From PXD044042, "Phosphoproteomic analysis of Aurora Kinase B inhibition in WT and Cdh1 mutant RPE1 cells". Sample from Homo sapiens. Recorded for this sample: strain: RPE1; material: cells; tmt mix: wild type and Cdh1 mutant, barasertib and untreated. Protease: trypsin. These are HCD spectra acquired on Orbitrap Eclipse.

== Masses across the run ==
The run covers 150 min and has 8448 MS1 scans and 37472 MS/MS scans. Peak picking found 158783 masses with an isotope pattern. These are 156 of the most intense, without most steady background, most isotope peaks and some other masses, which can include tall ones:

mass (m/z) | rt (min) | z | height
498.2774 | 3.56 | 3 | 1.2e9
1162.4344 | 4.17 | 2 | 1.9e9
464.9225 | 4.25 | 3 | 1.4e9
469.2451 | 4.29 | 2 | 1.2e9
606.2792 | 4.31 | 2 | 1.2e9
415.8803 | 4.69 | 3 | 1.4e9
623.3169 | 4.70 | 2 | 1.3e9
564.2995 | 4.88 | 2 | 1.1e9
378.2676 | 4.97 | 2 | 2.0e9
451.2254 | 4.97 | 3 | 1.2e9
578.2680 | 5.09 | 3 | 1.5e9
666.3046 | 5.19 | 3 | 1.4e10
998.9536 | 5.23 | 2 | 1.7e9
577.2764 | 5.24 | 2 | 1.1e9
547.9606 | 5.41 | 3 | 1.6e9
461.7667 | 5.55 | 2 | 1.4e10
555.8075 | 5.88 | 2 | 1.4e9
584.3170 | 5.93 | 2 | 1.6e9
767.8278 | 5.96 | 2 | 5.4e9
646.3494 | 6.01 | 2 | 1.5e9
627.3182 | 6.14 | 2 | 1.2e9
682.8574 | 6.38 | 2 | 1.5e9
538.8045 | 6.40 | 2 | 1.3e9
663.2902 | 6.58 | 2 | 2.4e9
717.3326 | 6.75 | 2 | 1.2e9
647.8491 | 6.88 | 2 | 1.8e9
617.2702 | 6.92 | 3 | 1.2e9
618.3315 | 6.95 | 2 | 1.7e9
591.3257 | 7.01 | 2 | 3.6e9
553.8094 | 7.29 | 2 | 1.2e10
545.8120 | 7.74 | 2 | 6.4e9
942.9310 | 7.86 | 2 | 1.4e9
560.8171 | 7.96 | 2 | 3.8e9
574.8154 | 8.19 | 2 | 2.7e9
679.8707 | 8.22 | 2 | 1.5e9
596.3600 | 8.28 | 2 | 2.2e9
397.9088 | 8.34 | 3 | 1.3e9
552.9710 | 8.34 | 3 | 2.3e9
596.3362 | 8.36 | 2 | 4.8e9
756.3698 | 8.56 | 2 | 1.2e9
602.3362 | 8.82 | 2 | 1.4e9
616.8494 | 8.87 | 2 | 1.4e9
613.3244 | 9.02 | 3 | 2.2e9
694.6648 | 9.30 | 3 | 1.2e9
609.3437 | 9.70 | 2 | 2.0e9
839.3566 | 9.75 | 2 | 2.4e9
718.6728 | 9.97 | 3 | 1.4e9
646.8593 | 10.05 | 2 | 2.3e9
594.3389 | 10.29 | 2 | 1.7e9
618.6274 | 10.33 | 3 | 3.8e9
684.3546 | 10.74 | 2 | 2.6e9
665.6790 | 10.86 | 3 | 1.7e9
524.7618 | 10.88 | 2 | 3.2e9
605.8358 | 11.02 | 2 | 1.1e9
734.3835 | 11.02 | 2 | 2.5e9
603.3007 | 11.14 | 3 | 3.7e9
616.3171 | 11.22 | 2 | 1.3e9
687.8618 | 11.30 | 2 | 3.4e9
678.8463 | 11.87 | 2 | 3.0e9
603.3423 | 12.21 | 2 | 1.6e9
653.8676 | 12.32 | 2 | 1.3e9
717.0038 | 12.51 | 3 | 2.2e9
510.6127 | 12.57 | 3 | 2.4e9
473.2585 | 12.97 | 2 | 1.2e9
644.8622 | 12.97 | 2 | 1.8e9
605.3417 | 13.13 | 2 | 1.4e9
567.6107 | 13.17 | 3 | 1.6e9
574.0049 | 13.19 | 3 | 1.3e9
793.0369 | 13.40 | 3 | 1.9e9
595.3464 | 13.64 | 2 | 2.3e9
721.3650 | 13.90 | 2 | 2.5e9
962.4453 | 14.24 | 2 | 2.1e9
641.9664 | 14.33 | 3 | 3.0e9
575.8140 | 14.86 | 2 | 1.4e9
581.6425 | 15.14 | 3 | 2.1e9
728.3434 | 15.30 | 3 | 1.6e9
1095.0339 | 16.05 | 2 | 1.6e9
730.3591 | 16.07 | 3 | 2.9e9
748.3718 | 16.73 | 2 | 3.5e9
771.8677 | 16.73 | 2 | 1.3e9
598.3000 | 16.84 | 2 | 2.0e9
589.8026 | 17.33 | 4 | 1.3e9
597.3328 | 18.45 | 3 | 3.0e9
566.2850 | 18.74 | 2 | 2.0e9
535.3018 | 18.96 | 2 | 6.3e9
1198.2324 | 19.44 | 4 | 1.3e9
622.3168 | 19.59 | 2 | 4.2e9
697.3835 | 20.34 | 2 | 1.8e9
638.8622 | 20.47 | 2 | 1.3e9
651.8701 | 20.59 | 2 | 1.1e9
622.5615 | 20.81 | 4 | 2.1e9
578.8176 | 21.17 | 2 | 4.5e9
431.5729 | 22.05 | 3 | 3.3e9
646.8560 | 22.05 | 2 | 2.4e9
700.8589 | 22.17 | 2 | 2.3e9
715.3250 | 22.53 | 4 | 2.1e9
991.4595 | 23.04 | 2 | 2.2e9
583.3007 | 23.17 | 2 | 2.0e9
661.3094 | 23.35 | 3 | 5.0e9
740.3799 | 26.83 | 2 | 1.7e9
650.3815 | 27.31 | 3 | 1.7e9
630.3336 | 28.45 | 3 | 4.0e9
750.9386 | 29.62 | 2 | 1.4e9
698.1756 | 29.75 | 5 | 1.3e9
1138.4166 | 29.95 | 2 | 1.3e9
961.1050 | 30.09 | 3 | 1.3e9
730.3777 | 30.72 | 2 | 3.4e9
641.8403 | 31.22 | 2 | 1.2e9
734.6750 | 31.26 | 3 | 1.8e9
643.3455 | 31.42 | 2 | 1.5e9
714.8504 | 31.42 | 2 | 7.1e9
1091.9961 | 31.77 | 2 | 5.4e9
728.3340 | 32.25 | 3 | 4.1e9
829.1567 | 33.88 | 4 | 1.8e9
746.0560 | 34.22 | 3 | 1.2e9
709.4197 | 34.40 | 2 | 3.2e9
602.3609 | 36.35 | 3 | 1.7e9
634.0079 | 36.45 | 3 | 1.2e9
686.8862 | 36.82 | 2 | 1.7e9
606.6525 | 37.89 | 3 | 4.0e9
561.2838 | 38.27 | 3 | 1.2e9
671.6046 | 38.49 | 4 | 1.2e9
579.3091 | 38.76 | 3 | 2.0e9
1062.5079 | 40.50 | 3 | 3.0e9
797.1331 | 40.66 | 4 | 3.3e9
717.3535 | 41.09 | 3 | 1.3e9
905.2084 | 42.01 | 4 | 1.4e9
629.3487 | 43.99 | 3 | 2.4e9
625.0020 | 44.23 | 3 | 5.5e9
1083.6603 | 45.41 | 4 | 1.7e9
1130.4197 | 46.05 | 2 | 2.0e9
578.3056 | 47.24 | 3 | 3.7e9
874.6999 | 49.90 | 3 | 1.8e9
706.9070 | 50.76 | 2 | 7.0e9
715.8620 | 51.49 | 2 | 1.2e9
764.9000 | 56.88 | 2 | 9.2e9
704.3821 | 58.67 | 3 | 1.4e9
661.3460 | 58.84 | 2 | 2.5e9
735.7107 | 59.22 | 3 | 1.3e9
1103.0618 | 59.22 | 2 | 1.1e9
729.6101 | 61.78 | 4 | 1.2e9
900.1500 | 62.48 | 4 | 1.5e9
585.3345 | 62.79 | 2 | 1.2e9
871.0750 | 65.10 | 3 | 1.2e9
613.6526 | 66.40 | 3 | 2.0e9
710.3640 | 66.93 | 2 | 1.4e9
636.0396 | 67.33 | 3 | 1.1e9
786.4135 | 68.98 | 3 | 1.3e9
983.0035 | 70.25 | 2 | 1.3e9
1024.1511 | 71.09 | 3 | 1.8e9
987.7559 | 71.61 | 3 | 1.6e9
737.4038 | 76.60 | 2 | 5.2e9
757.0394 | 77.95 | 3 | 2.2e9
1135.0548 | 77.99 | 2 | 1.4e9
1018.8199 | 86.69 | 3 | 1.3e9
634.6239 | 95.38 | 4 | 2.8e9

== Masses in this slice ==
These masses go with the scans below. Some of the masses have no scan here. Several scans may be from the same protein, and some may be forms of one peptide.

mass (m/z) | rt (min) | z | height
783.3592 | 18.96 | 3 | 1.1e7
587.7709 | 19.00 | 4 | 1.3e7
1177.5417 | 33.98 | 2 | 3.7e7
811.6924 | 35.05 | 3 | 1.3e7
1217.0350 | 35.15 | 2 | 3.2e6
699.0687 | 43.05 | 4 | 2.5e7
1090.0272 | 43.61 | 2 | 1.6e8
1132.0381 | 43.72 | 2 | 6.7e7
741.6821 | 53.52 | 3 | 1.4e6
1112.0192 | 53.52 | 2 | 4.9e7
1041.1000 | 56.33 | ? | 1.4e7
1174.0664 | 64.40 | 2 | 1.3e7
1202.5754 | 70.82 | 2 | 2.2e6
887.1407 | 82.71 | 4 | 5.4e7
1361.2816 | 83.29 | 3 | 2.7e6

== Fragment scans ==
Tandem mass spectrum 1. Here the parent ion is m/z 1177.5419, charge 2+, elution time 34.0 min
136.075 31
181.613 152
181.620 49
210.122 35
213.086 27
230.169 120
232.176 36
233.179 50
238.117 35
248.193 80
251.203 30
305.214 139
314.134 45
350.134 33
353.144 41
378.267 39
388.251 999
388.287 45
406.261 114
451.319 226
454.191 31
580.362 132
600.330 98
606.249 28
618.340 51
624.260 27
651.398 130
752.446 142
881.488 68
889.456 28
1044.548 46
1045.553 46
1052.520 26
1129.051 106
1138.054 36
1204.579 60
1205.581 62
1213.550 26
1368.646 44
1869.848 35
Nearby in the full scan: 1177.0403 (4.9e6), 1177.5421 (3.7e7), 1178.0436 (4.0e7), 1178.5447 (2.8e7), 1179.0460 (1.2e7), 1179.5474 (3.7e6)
Explained peaks:
y1 +K(+304.21) 451.319
y2 +E 580.362
y3 +A 651.398
y4 +T 752.446
y5 +E 881.488
y6 +Y 1044.548
y7 +C(+57.02) 1204.579
b1 +(+304.21)-T 406.261
b3 +PD 618.340
b3-H2O 600.330
b6-H3PO4 889.456
b7-H3PO4 1052.520
a1 378.267
PDT internal 314.134
imm Y 136.075
intact tag 305.214
y6 13C 1045.553
y7 13C 1205.581
Rank 1: (+304.21)-TPDTS(+79.97)TYC(+57.02)YETAEK(+304.21) (40%); (+304.21)-TPDT(+79.97)STYC(+57.02)YETAEK(+304.21) (35%); (+304.21)-TPDTST(+79.97)YC(+57.02)YETAEK(+304.21) (15%)
The doubt is over which residue is modified.
Protein: Microtubule-associated protein 1B (MAP1B, P46821)

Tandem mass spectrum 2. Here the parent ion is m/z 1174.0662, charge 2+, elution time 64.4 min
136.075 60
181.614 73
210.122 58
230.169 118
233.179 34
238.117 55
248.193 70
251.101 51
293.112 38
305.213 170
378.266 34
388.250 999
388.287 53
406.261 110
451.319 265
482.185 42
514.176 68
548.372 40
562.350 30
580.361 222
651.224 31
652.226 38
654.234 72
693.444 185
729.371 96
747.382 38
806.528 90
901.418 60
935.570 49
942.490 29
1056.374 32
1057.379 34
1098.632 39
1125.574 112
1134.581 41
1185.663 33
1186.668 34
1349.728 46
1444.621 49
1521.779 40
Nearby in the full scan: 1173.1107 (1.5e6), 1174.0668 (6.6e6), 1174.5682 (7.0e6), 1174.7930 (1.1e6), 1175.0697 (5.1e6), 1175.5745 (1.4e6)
Explained peaks:
y1 +K(+304.21) 451.319
y2 +E 580.361
y3 +I 693.444
y4 +I 806.528
y5 +E 935.570
y6 +Y 1098.632
y7 +S 1185.663
y2-H2O 562.350
b4-H3PO4 729.371
b6-H3PO4 901.418
PEDGD internal 514.176
imm Y 136.075
intact tag 305.213
y7 13C 1186.668
Rank 1: (+304.21)-T(+79.97)PEDGDYSYEIIEK(+304.21) (75%); (+304.21)-TPEDGDY(+79.97)SYEIIEK(+304.21) (20%)
The doubt is over which residue is modified.
Protein: Microtubule-associated protein 1B (MAP1B, P46821)

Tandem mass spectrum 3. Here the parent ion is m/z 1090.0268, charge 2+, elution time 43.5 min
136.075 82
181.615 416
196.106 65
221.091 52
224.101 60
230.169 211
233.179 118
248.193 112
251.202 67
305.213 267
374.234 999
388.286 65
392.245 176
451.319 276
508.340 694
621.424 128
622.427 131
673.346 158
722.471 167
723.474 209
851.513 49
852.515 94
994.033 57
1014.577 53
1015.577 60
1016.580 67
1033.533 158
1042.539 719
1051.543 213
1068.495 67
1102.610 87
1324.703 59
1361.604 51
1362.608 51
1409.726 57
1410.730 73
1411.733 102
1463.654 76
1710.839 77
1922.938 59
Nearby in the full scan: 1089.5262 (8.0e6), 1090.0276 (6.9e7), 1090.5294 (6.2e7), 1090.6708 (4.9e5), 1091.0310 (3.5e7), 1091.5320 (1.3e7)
Explained peaks:
y1 +K(+304.21) 451.319
y2 +G 508.340
y3 +I 621.424
y4 +T 722.471
y5 +E 851.513
y6 +Y 1014.577
b1 +(+304.21)-S 392.245
b4-H3PO4 673.346
imm Y 136.075
intact tag 305.213
y6 13C 1015.577
y6 13C2 1016.580
Rank 1: (+304.21)-SPS(+79.97)DSGYSYETIGK(+304.21) (50%); (+304.21)-S(+79.97)PSDSGYSYETIGK(+304.21) (30%); (+304.21)-SPSDS(+79.97)GYSYETIGK(+304.21) (15%)
The doubt is over which residue is modified.
Protein: Microtubule-associated protein 1B (MAP1B, P46821)

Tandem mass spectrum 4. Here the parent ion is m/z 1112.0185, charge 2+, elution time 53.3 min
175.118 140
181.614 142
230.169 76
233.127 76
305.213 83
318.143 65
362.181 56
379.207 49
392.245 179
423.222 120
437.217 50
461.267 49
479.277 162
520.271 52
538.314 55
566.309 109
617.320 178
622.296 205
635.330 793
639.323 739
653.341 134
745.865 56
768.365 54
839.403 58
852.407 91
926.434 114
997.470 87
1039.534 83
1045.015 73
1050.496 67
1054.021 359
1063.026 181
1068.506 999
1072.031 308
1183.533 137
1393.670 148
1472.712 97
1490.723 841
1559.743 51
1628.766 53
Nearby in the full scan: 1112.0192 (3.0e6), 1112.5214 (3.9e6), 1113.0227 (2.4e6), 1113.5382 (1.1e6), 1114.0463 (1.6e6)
Explained peaks:
y1 +R 175.118
y3 +GF 379.207
y5 +PY 639.323
y6 +E 768.365
y7 +A 839.403
y8 +S 926.434
y9 +A 997.470
y10 +A 1068.506
y11 +D 1183.533
y13 +PI 1393.670
y14 +P 1490.723
y14(2+) 745.865
b1 +(+304.21)-S 392.245
b2 +S 479.277
b3 +S 566.309
y3-NH3 362.181
y5-NH3 622.296
y10-H2O 1050.496
y14-H2O 1472.712
y15-H3PO4 1559.743
b2-H2O 461.267
b4-H3PO4 635.330
a3 538.314
parent-H3PO4(2+) 1063.026
PYG internal 318.143
PPID internal 423.222
intact tag 305.213
Rank 1: (+304.21)-SSSS(+79.97)PPIDAASAEPYGFR (99%)
Protein: Microtubule-associated protein 1B (MAP1B, P46821)

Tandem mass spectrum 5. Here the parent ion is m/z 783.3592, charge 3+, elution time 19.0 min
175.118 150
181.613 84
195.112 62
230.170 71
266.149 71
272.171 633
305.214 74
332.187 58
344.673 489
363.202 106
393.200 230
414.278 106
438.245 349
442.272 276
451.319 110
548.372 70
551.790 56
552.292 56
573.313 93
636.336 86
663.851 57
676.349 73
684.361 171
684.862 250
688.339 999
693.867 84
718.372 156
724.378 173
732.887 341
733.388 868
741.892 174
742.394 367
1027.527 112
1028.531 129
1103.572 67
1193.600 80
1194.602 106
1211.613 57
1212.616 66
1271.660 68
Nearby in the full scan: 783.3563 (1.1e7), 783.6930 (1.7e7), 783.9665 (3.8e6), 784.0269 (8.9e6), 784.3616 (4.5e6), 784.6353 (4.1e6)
Explained peaks:
y1 +R 175.118
y2 +P 272.171
b1 +(+304.21)-H 442.272
b2 +M 573.313
b3 +D 688.339
b3(2+) 344.673
b4(2+) +P 393.200
y4-H3PO4 438.245
a1 414.278
PP internal 195.112
PPA internal 266.149
PPPA internal 363.202
intact tag 305.214
Rank 1: (+304.21)-HMDPPPAPVQDRS(+79.97)PS(+79.97)PR (90%)
Protein: Microtubule-associated protein 1B (MAP1B, P46821)

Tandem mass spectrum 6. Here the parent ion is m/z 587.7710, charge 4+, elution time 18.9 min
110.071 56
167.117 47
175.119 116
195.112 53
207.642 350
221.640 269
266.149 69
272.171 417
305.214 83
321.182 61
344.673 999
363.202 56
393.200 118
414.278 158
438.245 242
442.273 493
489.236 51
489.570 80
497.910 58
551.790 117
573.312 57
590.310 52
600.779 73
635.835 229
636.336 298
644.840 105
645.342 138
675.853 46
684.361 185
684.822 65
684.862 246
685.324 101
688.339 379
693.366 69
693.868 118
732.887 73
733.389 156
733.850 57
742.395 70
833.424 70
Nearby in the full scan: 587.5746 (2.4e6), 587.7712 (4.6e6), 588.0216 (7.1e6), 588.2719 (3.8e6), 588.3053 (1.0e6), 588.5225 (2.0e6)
Same neutral mass as scan 5, in a different charge state and at about the same time. The peaks in common include scan 5's b1, b2, b3, b3(2+), b4(2+), y1 and y2.
Explained peaks:
y1 +R 175.119
y2 +P 272.171
b1 +(+304.21)-H 442.273
b1(2+) 221.640
b2 +M 573.312
b3 +D 688.339
b3(2+) 344.673
b4(2+) +P 393.200
y4-H3PO4 438.245
y10-H3PO4(2+) 600.779
y12-H3PO4(2+) 684.822
a1 414.278
PP-CO internal 167.117
PP internal 195.112
PPA internal 266.149
PPPA internal 363.202
imm H 110.071
intact tag 305.214
y12-H3PO4(2+) 13C 685.324
Rank 1: (+304.21)-HMDPPPAPVQDRS(+79.97)PS(+79.97)PR (99%)
Protein: Microtubule-associated protein 1B (MAP1B, P46821)

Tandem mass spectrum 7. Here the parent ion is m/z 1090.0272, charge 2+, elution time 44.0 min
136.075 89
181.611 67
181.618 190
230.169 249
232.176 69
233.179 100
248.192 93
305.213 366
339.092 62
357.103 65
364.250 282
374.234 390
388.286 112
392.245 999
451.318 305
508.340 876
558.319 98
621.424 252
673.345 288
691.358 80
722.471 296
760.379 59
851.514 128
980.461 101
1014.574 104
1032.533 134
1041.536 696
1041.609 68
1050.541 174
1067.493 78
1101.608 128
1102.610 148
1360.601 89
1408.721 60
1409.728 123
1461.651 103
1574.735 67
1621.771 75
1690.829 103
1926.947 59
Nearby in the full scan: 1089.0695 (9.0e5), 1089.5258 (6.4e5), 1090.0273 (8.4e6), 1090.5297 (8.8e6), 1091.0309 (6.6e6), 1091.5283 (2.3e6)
Explained peaks:
y1 +K(+304.21) 451.318
y2 +G 508.340
y3 +I 621.424
y4 +T 722.471
y5 +E 851.514
y6 +Y 1014.574
y7 +S 1101.608
y10 +SGY 1408.721
b1 +(+304.21)-S 392.245
b3-H3PO4 558.319
b4-H3PO4 673.345
b5-H3PO4 760.379
b7-H3PO4 980.461
b8-H3PO4 1067.493
a1 364.250
imm Y 136.075
intact tag 305.213
y7 13C 1102.610
Rank 1: (+304.21)-SPS(+79.97)DSGYSYETIGK(+304.21) (45%); (+304.21)-SPSDS(+79.97)GYSYETIGK(+304.21) (30%); (+304.21)-S(+79.97)PSDSGYSYETIGK(+304.21) (25%)
The doubt is over which residue is modified.
Protein: Microtubule-associated protein 1B (MAP1B, P46821)

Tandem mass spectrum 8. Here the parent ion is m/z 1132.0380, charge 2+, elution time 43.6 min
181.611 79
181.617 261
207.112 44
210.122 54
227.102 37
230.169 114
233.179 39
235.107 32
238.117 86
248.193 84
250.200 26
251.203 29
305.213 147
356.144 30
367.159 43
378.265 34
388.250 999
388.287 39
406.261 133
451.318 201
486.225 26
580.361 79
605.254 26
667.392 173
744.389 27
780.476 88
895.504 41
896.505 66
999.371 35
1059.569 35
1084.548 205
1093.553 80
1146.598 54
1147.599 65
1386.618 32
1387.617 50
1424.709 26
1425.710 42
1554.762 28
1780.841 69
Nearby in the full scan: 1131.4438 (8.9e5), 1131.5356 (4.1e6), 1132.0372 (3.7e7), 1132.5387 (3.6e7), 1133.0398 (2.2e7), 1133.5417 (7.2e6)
Explained peaks:
y1 +K(+304.21) 451.318
y2 +E 580.361
y3 +S 667.392
y4 +I 780.476
y5 +D 895.504
b1 +(+304.21)-T(+79.97) 486.225
intact tag 305.213
Rank 1: (+304.21)-T(+79.97)PEEGGYSYDISEK(+304.21) (45%); (+304.21)-TPEEGGYS(+79.97)YDISEK(+304.21) (25%); (+304.21)-TPEEGGY(+79.97)SYDISEK(+304.21) (15%); (+304.21)-TPEEGGYSY(+79.97)DISEK(+304.21) (5%)
The doubt is over which residue is modified.
Protein: Microtubule-associated protein 1B (MAP1B, P46821)

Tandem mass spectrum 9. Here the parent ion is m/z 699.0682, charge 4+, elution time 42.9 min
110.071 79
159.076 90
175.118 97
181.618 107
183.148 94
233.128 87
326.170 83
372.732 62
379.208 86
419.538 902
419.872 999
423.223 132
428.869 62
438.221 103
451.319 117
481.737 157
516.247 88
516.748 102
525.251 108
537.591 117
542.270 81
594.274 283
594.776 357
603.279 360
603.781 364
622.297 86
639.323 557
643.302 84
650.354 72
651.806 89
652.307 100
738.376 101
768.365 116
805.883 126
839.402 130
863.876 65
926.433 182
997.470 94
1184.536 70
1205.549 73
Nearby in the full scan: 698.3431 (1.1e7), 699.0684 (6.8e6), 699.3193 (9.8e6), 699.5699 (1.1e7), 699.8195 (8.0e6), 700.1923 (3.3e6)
Against scan 4, the neutral mass is about 570.22 Da heavier. The peaks in common include scan 4's y1, y3, y5, y6, y7, y8 and y9.
Explained peaks:
y1 +R 175.118
y3 +GF 379.208
y4 +Y 542.270
y5 +P 639.323
y6 +E 768.365
y7 +A 839.402
y8 +S 926.433
y9 +A 997.470
b4 738.376
b5(2+) +H 438.221
b6(2+) +S 481.737
b7(2+) +S 525.251
y5-NH3 622.297
y16-H2O(2+) 863.876
b7-H2O(2+) 516.247
b9-H3PO4 1205.549
b9-H3PO4(2+) 603.279
b10-H3PO4(2+) 651.806
PID internal 326.170
PPID internal 423.223
imm H 110.071
b7-H2O(2+) 13C 516.748
b9-H3PO4(2+) 13C 603.781
b10-H3PO4(2+) 13C 652.307
Rank 1: (+304.21)-TATC(+57.02)HSSSS(+79.97)PPIDAASAEPYGFR (60%); (+304.21)-TATC(+57.02)HSSS(+79.97)SPPIDAASAEPYGFR (20%); (+304.21)-TATC(+57.02)HSS(+79.97)SSPPIDAASAEPYGFR (15%)
The doubt is over which residue is modified.
Protein: Microtubule-associated protein 1B (MAP1B, P46821)

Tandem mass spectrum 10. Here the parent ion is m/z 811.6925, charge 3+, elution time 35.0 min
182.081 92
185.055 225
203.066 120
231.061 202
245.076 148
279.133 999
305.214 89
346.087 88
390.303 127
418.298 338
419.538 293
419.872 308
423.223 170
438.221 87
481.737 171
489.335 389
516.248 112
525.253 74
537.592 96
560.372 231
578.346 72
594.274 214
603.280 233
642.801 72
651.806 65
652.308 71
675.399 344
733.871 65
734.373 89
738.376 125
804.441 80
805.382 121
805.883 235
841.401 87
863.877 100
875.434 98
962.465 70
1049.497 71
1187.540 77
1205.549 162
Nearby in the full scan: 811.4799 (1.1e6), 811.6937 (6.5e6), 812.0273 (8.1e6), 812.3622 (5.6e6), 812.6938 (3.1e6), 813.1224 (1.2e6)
Explained peaks:
y1 +Y 182.081
y2 +P 279.133
b3 +(+304.21)-TAT 578.346
b4 +C(+57.02) 738.376
b5 +H 875.434
b5(2+) 438.221
b6 +S 962.465
b6(2+) 481.737
b7 +S 1049.497
b7(2+) 525.253
b7-H2O(2+) 516.248
b9-H3PO4 1205.549
b9-H3PO4(2+) 603.280
b10-H3PO4(2+) 651.806
PPID internal 423.223
intact tag 305.214
b10-H3PO4(2+) 13C 652.308
Rank 1: (+304.21)-TATC(+57.02)HSSSS(+79.97)PPIDAASAEPY (65%); (+304.21)-TATC(+57.02)HSSS(+79.97)SPPIDAASAEPY (20%)
The doubt is over which residue is modified.
Protein: Microtubule-associated protein 1B (MAP1B, P46821)

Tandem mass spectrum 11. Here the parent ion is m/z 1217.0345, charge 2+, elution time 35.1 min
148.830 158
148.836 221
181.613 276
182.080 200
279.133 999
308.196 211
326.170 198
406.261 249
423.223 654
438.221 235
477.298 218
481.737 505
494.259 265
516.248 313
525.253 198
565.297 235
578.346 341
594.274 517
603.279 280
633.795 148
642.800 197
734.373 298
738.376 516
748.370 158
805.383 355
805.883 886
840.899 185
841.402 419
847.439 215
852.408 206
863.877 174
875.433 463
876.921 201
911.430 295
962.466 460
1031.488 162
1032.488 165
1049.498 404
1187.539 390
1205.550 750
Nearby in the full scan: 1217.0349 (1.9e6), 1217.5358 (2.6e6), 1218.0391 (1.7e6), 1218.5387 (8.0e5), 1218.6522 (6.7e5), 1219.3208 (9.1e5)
Explained peaks:
y1 +Y 182.080
y2 +P 279.133
b1 +(+304.21)-T 406.261
b2 +A 477.298
b3 +T 578.346
b4 +C(+57.02) 738.376
b5 +H 875.433
b6 +S 962.466
b7 +S 1049.498
b7-H2O 1031.488
b9-H3PO4 1205.550
a5 847.439
PPI internal 308.196
PID internal 326.170
PPID internal 423.223
PPIDA internal 494.259
PPIDAA internal 565.297
b7-H2O 13C 1032.488
Rank 1: (+304.21)-TATC(+57.02)HSSSS(+79.97)PPIDAASAEPY (85%); (+304.21)-TATC(+57.02)HSSS(+79.97)SPPIDAASAEPY (10%)
The doubt is over which residue is modified.
Protein: Microtubule-associated protein 1B (MAP1B, P46821)

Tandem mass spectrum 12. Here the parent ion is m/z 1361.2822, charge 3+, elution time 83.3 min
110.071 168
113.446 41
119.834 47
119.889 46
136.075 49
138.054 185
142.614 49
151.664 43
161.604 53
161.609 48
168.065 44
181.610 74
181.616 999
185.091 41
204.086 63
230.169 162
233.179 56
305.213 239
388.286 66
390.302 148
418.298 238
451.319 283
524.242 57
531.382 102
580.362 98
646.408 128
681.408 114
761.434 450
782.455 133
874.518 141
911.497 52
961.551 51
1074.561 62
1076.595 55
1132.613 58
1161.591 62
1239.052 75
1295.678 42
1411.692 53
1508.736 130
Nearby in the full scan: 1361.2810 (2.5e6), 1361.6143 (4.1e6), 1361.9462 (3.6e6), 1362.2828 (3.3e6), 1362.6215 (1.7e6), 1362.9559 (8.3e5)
Explained peaks:
y1 +K(+304.21) 451.319
y2 +E 580.362
y3 +T 681.408
y4 +T 782.455
y5 +E 911.497
y6 +Y 1074.561
y7 +S 1161.591
y9 +SY 1411.692
y10 +P 1508.736
b1 +(+304.21)-L 418.298
b2 +L 531.382
b3 +D 646.408
b4 +D 761.434
b5 +I 874.518
b6 +S 961.551
b8 +NG 1132.613
b9 +Y 1295.678
a1 390.302
PS internal 185.091
imm H 110.071
imm Y 136.075
intact tag 305.213
Rank 1: (+304.21)-LLDDISNGYDDS(+79.97)EDGGHTLGDPSYSYETTEK(+304.21) (60%); (+304.21)-LLDDISNGYDDSEDGGHT(+79.97)LGDPSYSYETTEK(+304.21) (35%); (+304.21)-LLDDISNGY(+79.97)DDSEDGGHTLGDPSYSYETTEK(+304.21) (5%)
The doubt is over which residue is modified.
Protein: Microtubule-associated protein 1B (MAP1B, P46821)

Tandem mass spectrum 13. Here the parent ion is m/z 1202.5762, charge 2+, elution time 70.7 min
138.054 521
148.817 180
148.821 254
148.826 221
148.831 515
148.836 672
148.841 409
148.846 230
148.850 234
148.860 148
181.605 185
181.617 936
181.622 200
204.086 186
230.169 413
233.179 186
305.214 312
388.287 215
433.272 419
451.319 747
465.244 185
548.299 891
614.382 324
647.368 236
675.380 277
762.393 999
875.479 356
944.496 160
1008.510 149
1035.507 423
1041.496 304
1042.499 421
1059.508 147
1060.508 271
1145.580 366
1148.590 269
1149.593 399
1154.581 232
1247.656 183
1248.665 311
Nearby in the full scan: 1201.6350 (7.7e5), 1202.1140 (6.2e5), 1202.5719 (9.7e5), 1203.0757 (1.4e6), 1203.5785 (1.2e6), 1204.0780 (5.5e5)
Explained peaks:
y1 +K(+304.21) 451.319
y2 +Y 614.382
b1 +(+304.21)-Q 433.272
b2 +D 548.299
b3 +V 647.368
b4 +D 762.393
b5 +L 875.479
b6 +C(+57.02) 1035.507
b7 +L 1148.590
b8 +V 1247.656
y6-H3PO4 1059.508
intact tag 305.214
Rank 1: (+304.21)-QDVDLC(+57.02)LVSS(+79.97)C(+57.02)EYK(+304.21) (60%); (+304.21)-QDVDLC(+57.02)LVS(+79.97)SC(+57.02)EYK(+304.21) (40%)
The doubt is over which residue is modified.
Protein: Microtubule-associated protein 1B (MAP1B, P46821)

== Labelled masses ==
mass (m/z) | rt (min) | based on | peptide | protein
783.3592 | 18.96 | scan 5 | (+304.21)-HMDPPPAPVQDRS(+79.97)PS(+79.97)PR | MAP1B
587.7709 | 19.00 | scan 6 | (+304.21)-HMDPPPAPVQDRS(+79.97)PS(+79.97)PR | MAP1B
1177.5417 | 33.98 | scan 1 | (+304.21)-TPDTS(+79.97)TYC(+57.02)YETAEK(+304.21) (site uncertain) | MAP1B
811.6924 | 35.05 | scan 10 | (+304.21)-TATC(+57.02)HSSSS(+79.97)PPIDAASAEPY (site uncertain) | MAP1B
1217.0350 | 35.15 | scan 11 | (+304.21)-TATC(+57.02)HSSSS(+79.97)PPIDAASAEPY (site uncertain) | MAP1B
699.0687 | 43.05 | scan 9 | (+304.21)-TATC(+57.02)HSSSS(+79.97)PPIDAASAEPYGFR (site uncertain) | MAP1B
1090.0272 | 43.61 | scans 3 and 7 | (+304.21)-SPS(+79.97)DSGYSYETIGK(+304.21) (site uncertain) | MAP1B
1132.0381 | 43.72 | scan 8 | (+304.21)-T(+79.97)PEEGGYSYDISEK(+304.21) (site uncertain) | MAP1B
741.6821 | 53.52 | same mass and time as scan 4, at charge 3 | (+304.21)-SSSS(+79.97)PPIDAASAEPYGFR | MAP1B
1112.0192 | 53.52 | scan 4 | (+304.21)-SSSS(+79.97)PPIDAASAEPYGFR | MAP1B
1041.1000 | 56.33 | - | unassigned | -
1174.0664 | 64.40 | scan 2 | (+304.21)-T(+79.97)PEDGDYSYEIIEK(+304.21) (site uncertain) | MAP1B
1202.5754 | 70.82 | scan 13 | (+304.21)-QDVDLC(+57.02)LVSS(+79.97)C(+57.02)EYK(+304.21) (site uncertain) | MAP1B
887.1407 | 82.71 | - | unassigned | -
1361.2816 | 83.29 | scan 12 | (+304.21)-LLDDISNGYDDS(+79.97)EDGGHTLGDPSYSYETTEK(+304.21) (site uncertain) | MAP1B

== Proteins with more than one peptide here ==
- Scans 1, 2, 3, 4, 5, 6, 7, 8, 9, 10, 11, 12 and 13: 10 peptides of Microtubule-associated protein 1B (MAP1B, P46821). These scans cover residues 1811-1833, 1915-1928, 1932-1945, 1949-1962, 1983-2013, 2034-2047, 2078-2091 and 2197-2213 of its 2468 residues.